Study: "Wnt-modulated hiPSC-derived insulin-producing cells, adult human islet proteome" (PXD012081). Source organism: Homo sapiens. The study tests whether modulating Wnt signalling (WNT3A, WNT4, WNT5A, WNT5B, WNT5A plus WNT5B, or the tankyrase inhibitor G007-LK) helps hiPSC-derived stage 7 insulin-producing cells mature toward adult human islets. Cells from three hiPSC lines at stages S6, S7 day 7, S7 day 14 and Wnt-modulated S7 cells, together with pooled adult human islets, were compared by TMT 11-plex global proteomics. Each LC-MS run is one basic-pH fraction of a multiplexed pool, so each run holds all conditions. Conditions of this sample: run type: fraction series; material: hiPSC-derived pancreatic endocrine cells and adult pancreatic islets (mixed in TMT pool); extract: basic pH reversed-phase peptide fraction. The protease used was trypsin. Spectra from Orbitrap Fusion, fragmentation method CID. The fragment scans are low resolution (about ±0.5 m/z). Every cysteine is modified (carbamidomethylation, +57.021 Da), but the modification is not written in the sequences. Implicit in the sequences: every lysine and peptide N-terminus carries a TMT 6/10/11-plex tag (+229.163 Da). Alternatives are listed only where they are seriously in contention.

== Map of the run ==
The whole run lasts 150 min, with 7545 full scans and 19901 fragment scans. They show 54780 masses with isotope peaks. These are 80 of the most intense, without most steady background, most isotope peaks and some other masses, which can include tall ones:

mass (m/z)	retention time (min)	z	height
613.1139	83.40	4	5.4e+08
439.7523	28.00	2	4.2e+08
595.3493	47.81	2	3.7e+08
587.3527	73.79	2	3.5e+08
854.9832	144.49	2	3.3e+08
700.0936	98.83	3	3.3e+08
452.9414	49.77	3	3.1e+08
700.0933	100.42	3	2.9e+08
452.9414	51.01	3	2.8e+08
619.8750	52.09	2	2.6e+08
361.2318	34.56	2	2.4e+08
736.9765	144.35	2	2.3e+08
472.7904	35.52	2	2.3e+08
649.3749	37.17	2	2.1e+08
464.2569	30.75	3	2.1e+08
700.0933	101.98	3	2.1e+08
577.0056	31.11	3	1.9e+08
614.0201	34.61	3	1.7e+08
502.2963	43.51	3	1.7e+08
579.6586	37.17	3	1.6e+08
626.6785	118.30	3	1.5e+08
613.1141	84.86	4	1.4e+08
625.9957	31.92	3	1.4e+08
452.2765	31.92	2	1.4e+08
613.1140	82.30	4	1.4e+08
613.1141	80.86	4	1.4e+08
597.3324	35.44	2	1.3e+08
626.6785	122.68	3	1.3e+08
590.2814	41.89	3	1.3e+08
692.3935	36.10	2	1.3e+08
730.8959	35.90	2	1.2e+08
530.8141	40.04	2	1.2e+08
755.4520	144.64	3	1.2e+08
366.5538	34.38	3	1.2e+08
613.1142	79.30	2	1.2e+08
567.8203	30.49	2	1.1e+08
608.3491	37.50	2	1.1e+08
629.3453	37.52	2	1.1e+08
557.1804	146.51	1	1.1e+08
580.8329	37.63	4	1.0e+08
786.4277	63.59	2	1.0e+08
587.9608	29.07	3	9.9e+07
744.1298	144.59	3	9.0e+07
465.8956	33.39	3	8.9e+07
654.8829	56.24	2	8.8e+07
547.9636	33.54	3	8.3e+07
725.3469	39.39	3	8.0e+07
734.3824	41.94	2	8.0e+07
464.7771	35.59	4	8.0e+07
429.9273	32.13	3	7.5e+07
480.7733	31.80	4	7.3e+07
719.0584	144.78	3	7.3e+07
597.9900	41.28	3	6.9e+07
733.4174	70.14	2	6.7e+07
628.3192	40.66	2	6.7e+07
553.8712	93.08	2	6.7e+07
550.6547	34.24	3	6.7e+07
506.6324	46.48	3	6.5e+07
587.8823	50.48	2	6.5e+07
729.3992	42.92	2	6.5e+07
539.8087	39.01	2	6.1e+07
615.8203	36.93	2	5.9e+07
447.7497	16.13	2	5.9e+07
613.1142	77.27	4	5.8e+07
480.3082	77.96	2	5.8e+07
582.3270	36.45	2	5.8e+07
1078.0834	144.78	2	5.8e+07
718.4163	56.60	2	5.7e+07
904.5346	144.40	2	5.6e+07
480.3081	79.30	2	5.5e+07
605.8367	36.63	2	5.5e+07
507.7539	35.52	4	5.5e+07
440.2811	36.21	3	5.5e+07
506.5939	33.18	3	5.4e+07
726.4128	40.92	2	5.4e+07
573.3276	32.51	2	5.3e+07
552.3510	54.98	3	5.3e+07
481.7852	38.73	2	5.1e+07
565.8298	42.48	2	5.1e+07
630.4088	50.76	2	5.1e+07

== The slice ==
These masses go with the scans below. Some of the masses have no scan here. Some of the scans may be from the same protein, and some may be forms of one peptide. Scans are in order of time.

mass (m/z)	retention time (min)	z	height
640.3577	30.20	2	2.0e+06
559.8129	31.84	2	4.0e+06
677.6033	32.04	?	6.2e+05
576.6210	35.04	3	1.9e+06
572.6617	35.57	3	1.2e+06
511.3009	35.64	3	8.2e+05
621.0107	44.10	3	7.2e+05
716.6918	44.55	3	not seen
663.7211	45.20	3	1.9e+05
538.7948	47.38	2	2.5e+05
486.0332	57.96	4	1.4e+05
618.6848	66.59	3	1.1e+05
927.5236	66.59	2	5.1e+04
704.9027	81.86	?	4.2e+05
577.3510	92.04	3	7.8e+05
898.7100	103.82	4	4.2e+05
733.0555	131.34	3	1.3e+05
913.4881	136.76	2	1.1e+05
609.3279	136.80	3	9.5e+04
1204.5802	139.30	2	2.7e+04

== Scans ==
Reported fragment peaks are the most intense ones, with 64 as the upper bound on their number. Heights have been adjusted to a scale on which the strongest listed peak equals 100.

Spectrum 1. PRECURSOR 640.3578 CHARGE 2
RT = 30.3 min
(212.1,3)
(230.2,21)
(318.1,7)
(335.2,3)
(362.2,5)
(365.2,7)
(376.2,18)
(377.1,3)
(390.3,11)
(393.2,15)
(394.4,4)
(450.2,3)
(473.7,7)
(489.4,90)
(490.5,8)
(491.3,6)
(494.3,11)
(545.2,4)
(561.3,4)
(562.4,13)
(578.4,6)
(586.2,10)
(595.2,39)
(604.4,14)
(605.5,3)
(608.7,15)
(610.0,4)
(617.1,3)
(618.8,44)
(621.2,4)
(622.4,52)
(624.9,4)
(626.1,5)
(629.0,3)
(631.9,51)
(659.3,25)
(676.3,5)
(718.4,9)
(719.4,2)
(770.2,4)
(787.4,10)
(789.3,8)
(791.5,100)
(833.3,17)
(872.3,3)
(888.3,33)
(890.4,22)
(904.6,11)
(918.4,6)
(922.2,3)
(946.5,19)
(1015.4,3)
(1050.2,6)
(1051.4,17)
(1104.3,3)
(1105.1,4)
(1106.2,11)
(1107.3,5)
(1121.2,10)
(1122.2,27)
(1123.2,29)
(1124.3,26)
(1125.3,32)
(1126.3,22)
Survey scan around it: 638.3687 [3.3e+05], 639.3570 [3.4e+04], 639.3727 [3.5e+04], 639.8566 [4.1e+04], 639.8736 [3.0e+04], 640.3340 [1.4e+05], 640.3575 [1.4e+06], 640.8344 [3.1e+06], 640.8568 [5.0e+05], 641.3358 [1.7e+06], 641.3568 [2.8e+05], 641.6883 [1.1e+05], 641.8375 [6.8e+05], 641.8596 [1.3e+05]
Best match: CTANDLK
Probability: 99%
Protein: DNA ligase 3 (LIG3, P49916)
Labelled peaks:
362.2  a1
376.2  y1
377.1  y1 13C
390.3  b1
489.4  y2
490.5  y2 13C
562.4  b3
604.4  y3
605.5  y3 13C
659.3  b4-NH3
676.3  b4
718.4  y4
719.4  y4 13C
791.5  b5
890.4  y6
904.6  b6

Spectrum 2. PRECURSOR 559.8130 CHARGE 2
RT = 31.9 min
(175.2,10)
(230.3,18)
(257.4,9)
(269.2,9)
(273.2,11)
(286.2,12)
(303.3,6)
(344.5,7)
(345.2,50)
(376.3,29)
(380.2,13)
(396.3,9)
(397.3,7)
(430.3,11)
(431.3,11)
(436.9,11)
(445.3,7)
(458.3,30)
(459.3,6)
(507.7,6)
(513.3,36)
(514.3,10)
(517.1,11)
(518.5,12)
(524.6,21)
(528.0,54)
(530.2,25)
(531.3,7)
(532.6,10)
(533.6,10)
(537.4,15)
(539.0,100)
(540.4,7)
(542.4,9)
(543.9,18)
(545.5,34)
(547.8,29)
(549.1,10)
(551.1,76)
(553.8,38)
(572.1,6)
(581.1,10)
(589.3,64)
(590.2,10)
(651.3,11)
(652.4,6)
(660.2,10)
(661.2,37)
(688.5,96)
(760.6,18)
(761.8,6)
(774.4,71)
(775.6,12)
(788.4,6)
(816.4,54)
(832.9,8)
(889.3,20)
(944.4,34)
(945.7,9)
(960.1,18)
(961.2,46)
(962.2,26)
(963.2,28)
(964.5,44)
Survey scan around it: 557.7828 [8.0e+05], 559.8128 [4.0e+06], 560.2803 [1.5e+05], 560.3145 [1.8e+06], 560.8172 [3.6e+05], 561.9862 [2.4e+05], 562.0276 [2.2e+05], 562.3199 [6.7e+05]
Best match: DIMVQQR
Probability: 99%
Protein: Pre-mRNA-splicing factor ATP-dependent RNA helicase PRP16 (DHX38, Q92620)
Labelled peaks:
175.2  y1
286.2  y2-NH3
303.3  y2
345.2  b1
430.3  a2
431.3  y3
458.3  b2
459.3  b2 13C
530.2  y4
531.3  y4 13C
551.1  p-H2O^2
589.3  b3
590.2  b3 13C
661.2  y5
688.5  b4
774.4  y6
775.6  y6 13C
788.4  a5
816.4  b5
944.4  b6

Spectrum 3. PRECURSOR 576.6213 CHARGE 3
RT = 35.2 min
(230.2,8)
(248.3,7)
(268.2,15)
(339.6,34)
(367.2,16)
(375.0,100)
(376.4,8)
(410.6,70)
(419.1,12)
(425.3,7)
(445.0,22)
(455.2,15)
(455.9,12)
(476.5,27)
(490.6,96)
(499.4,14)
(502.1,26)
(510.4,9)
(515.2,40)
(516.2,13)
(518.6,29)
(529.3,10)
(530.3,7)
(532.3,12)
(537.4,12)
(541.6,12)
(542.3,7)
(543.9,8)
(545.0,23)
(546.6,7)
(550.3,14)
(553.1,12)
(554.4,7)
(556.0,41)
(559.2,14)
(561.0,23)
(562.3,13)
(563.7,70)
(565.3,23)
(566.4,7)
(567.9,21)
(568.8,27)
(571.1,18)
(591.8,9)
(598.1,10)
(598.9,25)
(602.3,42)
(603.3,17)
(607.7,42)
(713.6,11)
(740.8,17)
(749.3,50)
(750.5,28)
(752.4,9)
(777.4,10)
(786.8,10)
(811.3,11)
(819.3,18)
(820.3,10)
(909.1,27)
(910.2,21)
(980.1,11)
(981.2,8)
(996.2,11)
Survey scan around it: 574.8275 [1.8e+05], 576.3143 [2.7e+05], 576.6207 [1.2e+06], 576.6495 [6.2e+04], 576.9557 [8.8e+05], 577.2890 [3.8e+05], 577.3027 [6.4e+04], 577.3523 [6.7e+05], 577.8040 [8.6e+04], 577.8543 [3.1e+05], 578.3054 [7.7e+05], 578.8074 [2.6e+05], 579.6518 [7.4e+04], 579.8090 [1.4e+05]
Best match: HPVNAACFSPDGAR
Probability: 99%
Protein: DNA damage-binding protein 2 (DDB2, Q92466)
Labelled peaks:
339.6  b4^2
367.2  b1
375.0  b5^2 or y7^2
410.6  b6^2
455.2  y8^2
490.6  y9^2 or b7^2
515.2  y5
516.2  y5 13C
563.7  b8^2
602.3  y6
603.3  y6 13C
607.7  b9^2
713.6  b11^2
749.3  y7
750.5  y7 13C
777.4  b13^2
819.3  b6
820.3  b6 13C

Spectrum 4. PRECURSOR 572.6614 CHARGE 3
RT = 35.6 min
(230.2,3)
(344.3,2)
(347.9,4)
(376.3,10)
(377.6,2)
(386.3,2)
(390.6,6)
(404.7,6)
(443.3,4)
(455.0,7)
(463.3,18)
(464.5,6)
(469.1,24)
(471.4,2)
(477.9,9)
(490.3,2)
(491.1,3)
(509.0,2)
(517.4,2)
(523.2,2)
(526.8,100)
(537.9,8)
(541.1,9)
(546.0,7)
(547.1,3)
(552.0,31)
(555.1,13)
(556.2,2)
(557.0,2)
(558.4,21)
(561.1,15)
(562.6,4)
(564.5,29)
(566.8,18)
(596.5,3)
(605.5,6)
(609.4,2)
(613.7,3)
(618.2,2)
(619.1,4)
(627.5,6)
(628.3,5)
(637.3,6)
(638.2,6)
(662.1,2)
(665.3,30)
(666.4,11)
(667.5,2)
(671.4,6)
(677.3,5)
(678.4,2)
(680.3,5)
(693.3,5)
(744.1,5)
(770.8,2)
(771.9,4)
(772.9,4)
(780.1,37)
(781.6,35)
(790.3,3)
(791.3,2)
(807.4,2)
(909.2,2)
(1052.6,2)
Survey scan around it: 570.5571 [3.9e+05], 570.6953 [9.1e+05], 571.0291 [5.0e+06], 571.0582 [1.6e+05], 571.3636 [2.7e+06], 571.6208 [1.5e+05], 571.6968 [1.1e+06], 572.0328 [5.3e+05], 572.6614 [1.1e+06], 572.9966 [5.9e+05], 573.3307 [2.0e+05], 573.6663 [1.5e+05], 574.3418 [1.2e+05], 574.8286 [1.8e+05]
Best match: RGPPGLEDTTSK
Probability: 99%
Protein: Ubiquitin carboxyl-terminal hydrolase 19 (USP19, O94966)
Labelled peaks:
376.3  y1
386.3  b1
443.3  b2
463.3  y2
464.5  y2 13C
469.1  b7^2
526.8  b8^2
564.5  y3
566.8  p-H2O^3
627.5  b10^2
665.3  y4
666.4  y4 13C
780.1  y5
807.4  b6

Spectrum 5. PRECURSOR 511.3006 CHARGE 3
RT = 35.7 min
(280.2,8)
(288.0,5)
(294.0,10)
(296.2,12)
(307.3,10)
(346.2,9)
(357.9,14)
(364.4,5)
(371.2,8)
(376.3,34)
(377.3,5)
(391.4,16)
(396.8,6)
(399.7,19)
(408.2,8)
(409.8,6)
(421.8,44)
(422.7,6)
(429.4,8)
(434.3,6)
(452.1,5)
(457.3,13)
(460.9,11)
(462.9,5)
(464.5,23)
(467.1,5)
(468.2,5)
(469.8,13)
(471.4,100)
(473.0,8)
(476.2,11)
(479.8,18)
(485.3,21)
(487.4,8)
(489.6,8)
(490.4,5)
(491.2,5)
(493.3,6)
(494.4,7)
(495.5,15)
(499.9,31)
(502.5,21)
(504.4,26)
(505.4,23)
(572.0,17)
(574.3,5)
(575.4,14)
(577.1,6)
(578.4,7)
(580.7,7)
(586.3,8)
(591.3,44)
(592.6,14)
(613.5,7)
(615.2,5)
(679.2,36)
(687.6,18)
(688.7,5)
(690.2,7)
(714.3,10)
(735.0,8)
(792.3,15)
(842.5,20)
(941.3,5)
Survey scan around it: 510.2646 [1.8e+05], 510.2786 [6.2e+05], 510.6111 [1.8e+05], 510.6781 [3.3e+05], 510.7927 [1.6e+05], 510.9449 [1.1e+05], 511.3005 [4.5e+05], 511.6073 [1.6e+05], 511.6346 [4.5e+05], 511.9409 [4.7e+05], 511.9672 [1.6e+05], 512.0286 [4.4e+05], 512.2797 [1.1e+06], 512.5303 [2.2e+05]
Best match: ENIQQVSQK
Probability: 99%
Protein: Oxidation resistance protein 1 (OXR1, Q8N573)
Labelled peaks:
296.2  y3^2
346.2  y4^2
357.9  b4^2
376.3  y1
377.3  y1 13C
409.8  y5^2
421.8  b5^2
471.4  b6^2
504.4  y2
586.3  b3
591.3  y3
714.3  b4
842.5  b5

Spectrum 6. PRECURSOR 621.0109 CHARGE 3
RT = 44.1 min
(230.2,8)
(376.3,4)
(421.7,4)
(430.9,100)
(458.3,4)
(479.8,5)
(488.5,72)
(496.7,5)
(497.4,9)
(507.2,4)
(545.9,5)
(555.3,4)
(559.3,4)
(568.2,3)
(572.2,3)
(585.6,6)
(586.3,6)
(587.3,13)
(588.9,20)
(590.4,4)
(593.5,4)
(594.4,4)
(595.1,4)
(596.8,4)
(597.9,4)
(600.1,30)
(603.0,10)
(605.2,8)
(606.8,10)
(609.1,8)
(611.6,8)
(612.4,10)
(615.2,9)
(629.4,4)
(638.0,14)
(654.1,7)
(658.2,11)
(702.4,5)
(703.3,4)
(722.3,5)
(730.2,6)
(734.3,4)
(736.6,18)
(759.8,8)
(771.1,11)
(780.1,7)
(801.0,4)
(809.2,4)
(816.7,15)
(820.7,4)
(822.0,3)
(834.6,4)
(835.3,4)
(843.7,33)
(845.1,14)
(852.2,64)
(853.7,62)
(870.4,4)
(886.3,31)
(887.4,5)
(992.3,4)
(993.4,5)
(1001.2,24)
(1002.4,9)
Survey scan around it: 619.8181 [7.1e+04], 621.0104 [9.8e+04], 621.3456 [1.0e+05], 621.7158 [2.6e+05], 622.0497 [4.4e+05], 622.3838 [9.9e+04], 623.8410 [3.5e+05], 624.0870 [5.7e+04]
Best match: NNEALDDLKSQR
Probability: 99%
Protein: Endoplasmic reticulum junction formation protein lunapark (LNPK, Q9C0E8)
Labelled peaks:
430.9  y5^2
458.3  b2
488.5  y6^2
545.9  y7^2
587.3  b3
615.2  p-H2O^3
638.0  y9^2
658.2  b4
702.4  y10^2
736.6  b9^2
759.8  y11^2
843.7  b11^2
886.3  b6
887.4  b6 13C
1001.2  b7

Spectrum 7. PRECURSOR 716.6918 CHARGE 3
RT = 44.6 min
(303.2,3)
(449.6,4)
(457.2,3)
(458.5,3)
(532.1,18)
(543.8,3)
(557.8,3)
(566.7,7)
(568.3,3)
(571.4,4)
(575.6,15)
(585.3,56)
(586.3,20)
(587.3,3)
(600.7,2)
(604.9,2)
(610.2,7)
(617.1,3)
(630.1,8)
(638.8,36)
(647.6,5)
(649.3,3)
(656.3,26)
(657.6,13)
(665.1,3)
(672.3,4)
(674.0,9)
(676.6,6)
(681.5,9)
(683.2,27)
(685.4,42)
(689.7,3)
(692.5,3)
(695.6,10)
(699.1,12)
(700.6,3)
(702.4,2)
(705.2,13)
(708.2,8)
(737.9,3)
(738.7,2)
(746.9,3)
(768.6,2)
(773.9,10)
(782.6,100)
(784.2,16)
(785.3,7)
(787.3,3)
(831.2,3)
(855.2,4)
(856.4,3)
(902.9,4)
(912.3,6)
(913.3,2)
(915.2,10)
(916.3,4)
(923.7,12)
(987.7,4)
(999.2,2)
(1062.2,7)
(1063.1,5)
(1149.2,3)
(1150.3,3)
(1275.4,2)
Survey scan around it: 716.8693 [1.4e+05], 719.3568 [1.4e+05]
Best match: NLNTDQFSSGAQAPNAQR
Probability: 99%
Protein: Grainyhead-like protein 1 homolog (GRHL1, Q9NZI5)
Labelled peaks:
457.2  b2
543.8  y11^2
585.3  y5
586.3  y5 13C
617.1  y12^2
656.3  y6
681.5  y13^2
683.2  b11^2
746.9  b12^2
782.6  b13^2
784.2  y7
785.3  y7 13C
787.3  b5
855.2  y8
902.9  y17^2
912.3  y9
913.3  y9 13C
915.2  b6
916.3  b6 13C
923.7  b16^2
1149.2  b8
1150.3  b8 13C
1275.4  b10-H2O

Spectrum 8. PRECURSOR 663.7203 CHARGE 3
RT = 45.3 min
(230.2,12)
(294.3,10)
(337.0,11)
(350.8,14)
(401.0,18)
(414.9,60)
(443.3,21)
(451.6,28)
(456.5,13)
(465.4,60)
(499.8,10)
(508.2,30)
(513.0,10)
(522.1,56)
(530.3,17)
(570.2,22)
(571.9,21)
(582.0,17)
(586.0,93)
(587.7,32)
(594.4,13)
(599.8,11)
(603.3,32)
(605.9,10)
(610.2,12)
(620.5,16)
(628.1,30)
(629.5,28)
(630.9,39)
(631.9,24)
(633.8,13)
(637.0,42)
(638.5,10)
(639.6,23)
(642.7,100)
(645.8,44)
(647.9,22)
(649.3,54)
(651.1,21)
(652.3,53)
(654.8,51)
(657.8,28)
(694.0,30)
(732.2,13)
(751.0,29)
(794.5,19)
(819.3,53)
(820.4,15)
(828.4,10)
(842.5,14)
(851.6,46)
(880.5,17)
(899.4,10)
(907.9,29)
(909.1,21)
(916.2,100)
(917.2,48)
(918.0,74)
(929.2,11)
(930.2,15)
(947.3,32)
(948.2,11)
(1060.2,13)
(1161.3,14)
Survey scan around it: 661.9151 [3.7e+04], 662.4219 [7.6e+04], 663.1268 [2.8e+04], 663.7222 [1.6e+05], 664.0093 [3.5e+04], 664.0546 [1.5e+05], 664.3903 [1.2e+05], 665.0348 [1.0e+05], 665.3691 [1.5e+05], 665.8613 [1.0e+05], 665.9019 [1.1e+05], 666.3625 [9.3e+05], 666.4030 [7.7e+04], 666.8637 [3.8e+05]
Best match: KLQTLQSENSNLR
Probability: 99%
Protein: ARF GTPase-activating protein GIT2 (GIT2, Q14161)
Labelled peaks:
294.3  b1^2
350.8  b2^2
414.9  b3^2
465.4  b4^2 or y8-H2O^2
522.1  b5^2
586.0  b6^2
603.3  y5
620.5  b7-H2O^2
629.5  b7^2
645.8  y11^2
657.8  p-H2O^3
694.0  b8^2
732.2  y6
751.0  b9^2
794.5  b10^2
819.3  y7
820.4  y7 13C
828.4  b3
842.5  b11-H2O^2
851.6  b11^2
907.9  b12^2
947.3  y8
948.2  y8 13C

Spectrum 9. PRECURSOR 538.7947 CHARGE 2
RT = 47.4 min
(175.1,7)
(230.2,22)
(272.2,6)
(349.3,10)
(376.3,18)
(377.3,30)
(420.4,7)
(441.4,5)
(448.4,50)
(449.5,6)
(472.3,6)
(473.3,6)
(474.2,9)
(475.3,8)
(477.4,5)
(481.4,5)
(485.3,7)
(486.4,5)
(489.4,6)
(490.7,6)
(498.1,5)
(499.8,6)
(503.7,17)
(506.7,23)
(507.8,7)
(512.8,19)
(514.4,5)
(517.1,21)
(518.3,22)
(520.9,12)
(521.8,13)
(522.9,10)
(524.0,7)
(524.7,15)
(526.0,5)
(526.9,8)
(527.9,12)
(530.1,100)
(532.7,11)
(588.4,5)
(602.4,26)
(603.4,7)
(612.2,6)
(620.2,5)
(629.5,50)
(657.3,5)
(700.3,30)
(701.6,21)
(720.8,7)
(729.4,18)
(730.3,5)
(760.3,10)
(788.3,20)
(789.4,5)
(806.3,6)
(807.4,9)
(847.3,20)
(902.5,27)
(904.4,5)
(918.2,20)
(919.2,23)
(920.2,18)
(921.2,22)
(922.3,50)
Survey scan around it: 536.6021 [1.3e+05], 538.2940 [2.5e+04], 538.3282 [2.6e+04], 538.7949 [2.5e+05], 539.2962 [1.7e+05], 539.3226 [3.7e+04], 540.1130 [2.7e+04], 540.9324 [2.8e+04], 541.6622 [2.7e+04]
Best match: FAPGWNR
Probability: 99%
Protein: RNA-binding protein 6 (RBM6, P78332)
Labelled peaks:
175.1  y1
272.2  y2-NH3
349.3  a1
377.3  b1
420.4  a2
448.4  b2
449.5  b2 13C
530.1  p-H2O^2
602.4  b4
603.4  b4 13C
612.2  y5-NH3
629.5  y5
700.3  y6
788.3  b5
789.4  b5 13C
902.5  b6

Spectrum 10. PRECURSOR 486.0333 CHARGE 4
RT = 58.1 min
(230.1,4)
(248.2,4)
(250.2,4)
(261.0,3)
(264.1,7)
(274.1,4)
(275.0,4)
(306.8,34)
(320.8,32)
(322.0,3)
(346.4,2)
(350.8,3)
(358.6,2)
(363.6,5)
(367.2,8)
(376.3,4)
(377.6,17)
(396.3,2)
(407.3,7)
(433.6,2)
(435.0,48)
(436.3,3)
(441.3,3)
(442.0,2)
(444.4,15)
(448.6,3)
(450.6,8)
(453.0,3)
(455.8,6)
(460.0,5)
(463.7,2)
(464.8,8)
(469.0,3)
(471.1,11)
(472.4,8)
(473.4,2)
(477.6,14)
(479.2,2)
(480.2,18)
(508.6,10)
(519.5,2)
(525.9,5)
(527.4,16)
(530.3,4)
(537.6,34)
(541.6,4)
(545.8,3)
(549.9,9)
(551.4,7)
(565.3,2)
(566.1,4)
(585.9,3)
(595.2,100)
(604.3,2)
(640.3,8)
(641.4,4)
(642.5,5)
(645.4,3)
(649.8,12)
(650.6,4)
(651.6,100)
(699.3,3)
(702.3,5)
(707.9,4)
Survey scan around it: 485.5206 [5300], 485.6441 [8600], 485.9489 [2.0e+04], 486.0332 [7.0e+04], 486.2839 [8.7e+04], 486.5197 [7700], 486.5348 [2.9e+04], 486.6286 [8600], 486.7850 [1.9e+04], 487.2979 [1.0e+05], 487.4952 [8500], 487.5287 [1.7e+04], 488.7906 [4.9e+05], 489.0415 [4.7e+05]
Best match: HCILDVSGNAIKR
Probability: 99%
Protein: Disks large homolog 1 (DLG1, Q12959) (or a close relative)
Labelled peaks:
320.8  b3^2
367.2  b1
377.6  b4^2
435.0  b5^2 or y10^3
444.4  y6^2
527.4  b2
537.6  y8^2
595.2  y9^2
640.3  b3
641.4  b3 13C
645.4  y3
651.6  y10^2

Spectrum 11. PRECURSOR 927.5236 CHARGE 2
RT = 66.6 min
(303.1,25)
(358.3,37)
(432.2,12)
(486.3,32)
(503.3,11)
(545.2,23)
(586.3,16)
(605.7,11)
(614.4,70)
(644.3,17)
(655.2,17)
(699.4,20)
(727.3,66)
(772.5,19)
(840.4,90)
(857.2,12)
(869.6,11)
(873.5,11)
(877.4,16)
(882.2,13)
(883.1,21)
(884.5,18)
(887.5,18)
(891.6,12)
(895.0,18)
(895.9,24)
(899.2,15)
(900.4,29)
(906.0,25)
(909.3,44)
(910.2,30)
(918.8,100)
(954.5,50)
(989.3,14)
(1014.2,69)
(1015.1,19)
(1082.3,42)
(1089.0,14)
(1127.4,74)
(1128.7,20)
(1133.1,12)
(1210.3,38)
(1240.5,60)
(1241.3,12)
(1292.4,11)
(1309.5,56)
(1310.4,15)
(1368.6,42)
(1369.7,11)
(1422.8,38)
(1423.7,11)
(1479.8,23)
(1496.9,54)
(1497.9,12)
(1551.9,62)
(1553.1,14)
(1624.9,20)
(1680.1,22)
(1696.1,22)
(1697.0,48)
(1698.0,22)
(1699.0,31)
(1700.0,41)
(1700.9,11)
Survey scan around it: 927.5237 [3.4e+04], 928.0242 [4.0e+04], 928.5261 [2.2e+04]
Best match: QQQLLNQQVLEQR
Probability: 99%
Protein: Regulatory factor X-associated protein (RFXAP, O00287)
Labelled peaks:
303.1  y2
358.3  b1
432.2  y3
486.3  b2
545.2  y4
586.3  a3
614.4  b3
644.3  y5
699.4  a4
727.3  b4
772.5  y6
840.4  b5
900.4  y7
918.8  p-H2O^2
954.5  b6
1014.2  y8
1015.1  y8 13C
1082.3  b7
1127.4  y9
1210.3  b8
1240.5  y10
1241.3  y10 13C
1309.5  b9
1310.4  b9 13C
1368.6  y11
1369.7  y11 13C
1422.8  b10
1423.7  b10 13C
1479.8  y12-NH3
1496.9  y12
1497.9  y12 13C
1551.9  b11

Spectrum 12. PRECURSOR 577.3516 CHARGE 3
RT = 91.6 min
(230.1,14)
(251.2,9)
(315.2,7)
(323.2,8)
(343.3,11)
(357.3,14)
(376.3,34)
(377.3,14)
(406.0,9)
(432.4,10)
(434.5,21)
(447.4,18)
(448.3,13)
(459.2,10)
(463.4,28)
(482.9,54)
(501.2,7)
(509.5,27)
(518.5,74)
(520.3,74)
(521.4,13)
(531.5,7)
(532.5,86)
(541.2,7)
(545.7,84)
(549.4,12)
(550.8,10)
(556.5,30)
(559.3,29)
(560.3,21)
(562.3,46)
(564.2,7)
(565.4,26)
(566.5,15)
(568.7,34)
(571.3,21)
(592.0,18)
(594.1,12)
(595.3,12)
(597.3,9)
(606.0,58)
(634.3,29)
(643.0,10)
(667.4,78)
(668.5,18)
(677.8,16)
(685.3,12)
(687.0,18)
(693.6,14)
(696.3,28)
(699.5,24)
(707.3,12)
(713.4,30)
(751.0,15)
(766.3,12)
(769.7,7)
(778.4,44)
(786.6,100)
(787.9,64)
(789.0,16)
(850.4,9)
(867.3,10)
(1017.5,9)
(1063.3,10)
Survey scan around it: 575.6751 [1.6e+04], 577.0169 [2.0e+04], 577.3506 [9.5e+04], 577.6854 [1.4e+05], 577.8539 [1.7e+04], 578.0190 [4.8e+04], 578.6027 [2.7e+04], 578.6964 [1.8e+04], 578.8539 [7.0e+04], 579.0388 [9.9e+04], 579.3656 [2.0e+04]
Best match: DRLVPGPVFGSK
Probability: 99%
Protein: Vesicular integral-membrane protein VIP36 (LMAN2, Q12907)
Labelled peaks:
251.2  b2^2
357.3  b4^2
376.3  y1
406.0  b5^2
432.4  y6^2
434.5  b6^2
463.4  y2
482.9  b7^2
501.2  b2
509.5  y8^2
520.3  y3
521.4  y3 13C
532.5  b8^2
559.3  y9^2
606.0  b9^2
634.3  b10^2
667.4  y4
668.5  y4 13C
677.8  b11^2
693.6  y11^2
713.4  b4
766.3  y5
1017.5  y8

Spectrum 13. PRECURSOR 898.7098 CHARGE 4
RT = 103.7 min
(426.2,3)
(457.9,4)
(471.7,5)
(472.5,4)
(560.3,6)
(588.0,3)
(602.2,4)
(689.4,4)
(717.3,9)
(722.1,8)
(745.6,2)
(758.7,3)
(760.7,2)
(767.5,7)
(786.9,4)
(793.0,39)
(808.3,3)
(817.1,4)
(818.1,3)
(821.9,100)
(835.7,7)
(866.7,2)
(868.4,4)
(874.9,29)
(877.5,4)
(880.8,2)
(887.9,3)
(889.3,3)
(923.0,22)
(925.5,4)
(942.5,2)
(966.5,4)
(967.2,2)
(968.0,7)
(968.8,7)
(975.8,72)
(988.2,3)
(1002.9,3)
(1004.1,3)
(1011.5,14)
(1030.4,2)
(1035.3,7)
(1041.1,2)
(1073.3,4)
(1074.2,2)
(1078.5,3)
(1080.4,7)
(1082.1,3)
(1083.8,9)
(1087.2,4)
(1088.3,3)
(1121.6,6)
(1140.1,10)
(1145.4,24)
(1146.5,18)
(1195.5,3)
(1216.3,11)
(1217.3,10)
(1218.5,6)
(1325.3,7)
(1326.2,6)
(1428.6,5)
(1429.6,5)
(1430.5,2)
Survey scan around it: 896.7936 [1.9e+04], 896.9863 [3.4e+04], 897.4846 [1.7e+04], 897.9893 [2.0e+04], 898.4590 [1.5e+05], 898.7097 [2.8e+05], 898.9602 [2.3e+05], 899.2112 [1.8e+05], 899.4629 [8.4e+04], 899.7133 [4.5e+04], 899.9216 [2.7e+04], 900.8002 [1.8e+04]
Best match: IQNKPYTETVDSDGRPDEVVAEEAWQR with an M+1 precursor
Probability: 70%
Protein: Ubiquitin carboxyl-terminal hydrolase 19 (USP19, O94966), if the peptide is right
Labelled peaks:
560.3  y4
689.4  y5
717.3  b8^2
722.1  b15^3
793.0  y13^2
821.9  y14^2
874.9  b11^2
889.3  y7
975.8  b13^2
1004.1  b14^2
1011.5  b23^3
1082.1  b15^2
1083.8  y26^3
1140.1  b26^3
1216.3  y10
1325.3  y23^2
1428.6  y12
1429.6  y12 13C

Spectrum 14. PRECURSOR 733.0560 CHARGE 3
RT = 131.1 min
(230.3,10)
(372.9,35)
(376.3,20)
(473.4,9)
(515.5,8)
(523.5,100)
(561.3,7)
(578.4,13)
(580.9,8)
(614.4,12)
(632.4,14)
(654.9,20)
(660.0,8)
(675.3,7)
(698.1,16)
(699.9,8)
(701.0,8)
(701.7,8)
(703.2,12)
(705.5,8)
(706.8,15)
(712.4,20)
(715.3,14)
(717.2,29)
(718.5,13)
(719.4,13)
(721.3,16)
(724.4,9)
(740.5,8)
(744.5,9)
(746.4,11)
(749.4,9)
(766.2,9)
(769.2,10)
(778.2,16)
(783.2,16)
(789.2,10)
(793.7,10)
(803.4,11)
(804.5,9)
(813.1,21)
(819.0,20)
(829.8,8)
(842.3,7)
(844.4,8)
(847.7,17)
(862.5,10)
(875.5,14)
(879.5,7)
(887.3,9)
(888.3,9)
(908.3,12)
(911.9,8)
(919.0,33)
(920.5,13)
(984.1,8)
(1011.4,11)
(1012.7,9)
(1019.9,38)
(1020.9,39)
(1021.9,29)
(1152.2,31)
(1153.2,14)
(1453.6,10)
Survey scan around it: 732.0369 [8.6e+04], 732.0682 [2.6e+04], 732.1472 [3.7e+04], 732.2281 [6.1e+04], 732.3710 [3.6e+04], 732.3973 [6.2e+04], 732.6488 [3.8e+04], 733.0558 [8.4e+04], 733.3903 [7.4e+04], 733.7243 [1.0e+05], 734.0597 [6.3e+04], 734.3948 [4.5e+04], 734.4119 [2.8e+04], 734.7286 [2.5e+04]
Best match: MSLASCGTDWDIVRK
Probability: 99%
Protein: Pre-mRNA-splicing factor ATP-dependent RNA helicase PRP16 (DHX38, Q92620)
Labelled peaks:
372.9  y4^2
376.3  y1
515.5  y2-NH3
523.5  y6^2
561.3  b3
580.9  y7^2
614.4  b4-H2O or y3-NH3
632.4  b4
660.0  y9^2
718.5  b11-H2O^2
719.4  b5
744.5  y4
819.0  y12^2
875.5  y13^2
879.5  b6
911.9  b14^2
919.0  y14^2
1453.6  b11

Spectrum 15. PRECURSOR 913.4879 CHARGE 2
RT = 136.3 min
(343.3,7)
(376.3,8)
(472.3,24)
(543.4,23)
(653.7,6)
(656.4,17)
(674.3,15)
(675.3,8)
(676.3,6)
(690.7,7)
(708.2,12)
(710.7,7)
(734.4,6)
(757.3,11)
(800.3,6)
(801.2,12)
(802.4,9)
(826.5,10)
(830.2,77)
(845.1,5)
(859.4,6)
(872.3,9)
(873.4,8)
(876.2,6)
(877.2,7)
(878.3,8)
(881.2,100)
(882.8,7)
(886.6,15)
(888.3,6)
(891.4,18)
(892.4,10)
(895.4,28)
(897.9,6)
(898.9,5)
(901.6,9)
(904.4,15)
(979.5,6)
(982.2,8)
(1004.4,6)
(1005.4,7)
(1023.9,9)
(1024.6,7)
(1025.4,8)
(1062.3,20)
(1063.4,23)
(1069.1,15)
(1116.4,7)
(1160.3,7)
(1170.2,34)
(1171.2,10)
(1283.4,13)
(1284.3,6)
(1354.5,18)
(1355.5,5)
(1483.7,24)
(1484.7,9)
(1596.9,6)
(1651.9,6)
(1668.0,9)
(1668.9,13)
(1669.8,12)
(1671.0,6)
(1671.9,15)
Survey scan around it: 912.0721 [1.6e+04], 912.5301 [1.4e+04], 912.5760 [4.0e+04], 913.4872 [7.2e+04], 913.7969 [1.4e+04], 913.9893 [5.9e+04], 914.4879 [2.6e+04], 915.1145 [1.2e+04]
Best match: IEAITSSGQMGSFIR
Probability: 99%
Protein: mRNA export factor GLE1 (GLE1, Q53GS7)
Labelled peaks:
343.3  b1
472.3  b2
543.4  b3
656.4  b4
757.3  b5
826.5  b6-H2O
878.3  y8-NH3
895.4  y8
904.4  p-H2O^2
982.2  y9
1116.4  b9
1170.2  y11
1171.2  y11 13C
1283.4  y12
1284.3  y12 13C
1354.5  y13
1355.5  y13 13C
1483.7  y14
1484.7  y14 13C
1651.9  b14

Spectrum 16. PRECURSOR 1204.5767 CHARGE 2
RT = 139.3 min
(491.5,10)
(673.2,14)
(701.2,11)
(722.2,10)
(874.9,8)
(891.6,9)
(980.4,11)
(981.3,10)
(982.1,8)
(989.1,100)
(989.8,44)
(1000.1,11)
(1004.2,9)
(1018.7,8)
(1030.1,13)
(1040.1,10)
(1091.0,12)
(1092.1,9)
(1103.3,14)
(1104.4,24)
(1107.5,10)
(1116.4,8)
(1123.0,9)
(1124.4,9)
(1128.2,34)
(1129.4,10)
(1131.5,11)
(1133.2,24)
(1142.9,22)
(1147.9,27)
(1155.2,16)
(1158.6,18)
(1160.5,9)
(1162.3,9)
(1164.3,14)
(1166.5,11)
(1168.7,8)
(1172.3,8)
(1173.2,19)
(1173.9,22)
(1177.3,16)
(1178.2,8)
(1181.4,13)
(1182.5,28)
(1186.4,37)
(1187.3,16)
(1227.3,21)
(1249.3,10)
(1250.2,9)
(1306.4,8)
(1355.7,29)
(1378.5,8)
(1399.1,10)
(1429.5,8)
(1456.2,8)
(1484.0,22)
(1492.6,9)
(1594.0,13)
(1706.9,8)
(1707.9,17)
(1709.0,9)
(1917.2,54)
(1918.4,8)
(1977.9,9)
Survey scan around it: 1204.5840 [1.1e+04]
Best match: no peptide assigned

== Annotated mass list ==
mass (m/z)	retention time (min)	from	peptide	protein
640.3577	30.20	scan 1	CTANDLK	LIG3
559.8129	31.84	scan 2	DIMVQQR	DHX38
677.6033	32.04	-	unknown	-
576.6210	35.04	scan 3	HPVNAACFSPDGAR	DDB2
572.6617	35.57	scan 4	RGPPGLEDTTSK	USP19
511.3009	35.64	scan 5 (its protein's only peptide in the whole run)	ENIQQVSQK	OXR1 (rests on one peptide)
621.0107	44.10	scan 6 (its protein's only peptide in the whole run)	NNEALDDLKSQR	LNPK (rests on one peptide)
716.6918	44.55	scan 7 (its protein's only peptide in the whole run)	NLNTDQFSSGAQAPNAQR	GRHL1 (rests on one peptide)
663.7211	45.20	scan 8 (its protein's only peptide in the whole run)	KLQTLQSENSNLR	GIT2 (rests on one peptide)
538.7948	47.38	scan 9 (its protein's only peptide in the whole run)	FAPGWNR	RBM6 (rests on one peptide)
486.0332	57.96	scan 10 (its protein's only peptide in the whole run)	HCILDVSGNAIKR	DLG1 (or a close relative) (rests on one peptide)
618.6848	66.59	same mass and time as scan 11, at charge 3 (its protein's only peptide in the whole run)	QQQLLNQQVLEQR	RFXAP (rests on one peptide)
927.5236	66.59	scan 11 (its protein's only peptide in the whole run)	QQQLLNQQVLEQR	RFXAP (rests on one peptide)
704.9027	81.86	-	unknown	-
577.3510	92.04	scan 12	DRLVPGPVFGSK	LMAN2
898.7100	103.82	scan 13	IQNKPYTETVDSDGRPDEVVAEEAWQR with an M+1 precursor (uncertain)	USP19, if the peptide is right
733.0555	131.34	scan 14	MSLASCGTDWDIVRK	DHX38
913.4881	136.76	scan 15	IEAITSSGQMGSFIR	GLE1
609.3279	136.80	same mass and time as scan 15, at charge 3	IEAITSSGQMGSFIR	GLE1
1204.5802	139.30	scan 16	unknown	-

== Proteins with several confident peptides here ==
- Scans 2 and 14: 2 peptides of Pre-mRNA-splicing factor ATP-dependent RNA helicase PRP16 (DHX38, Q92620). These scans cover residues 1050-1071 of its 1227 residues.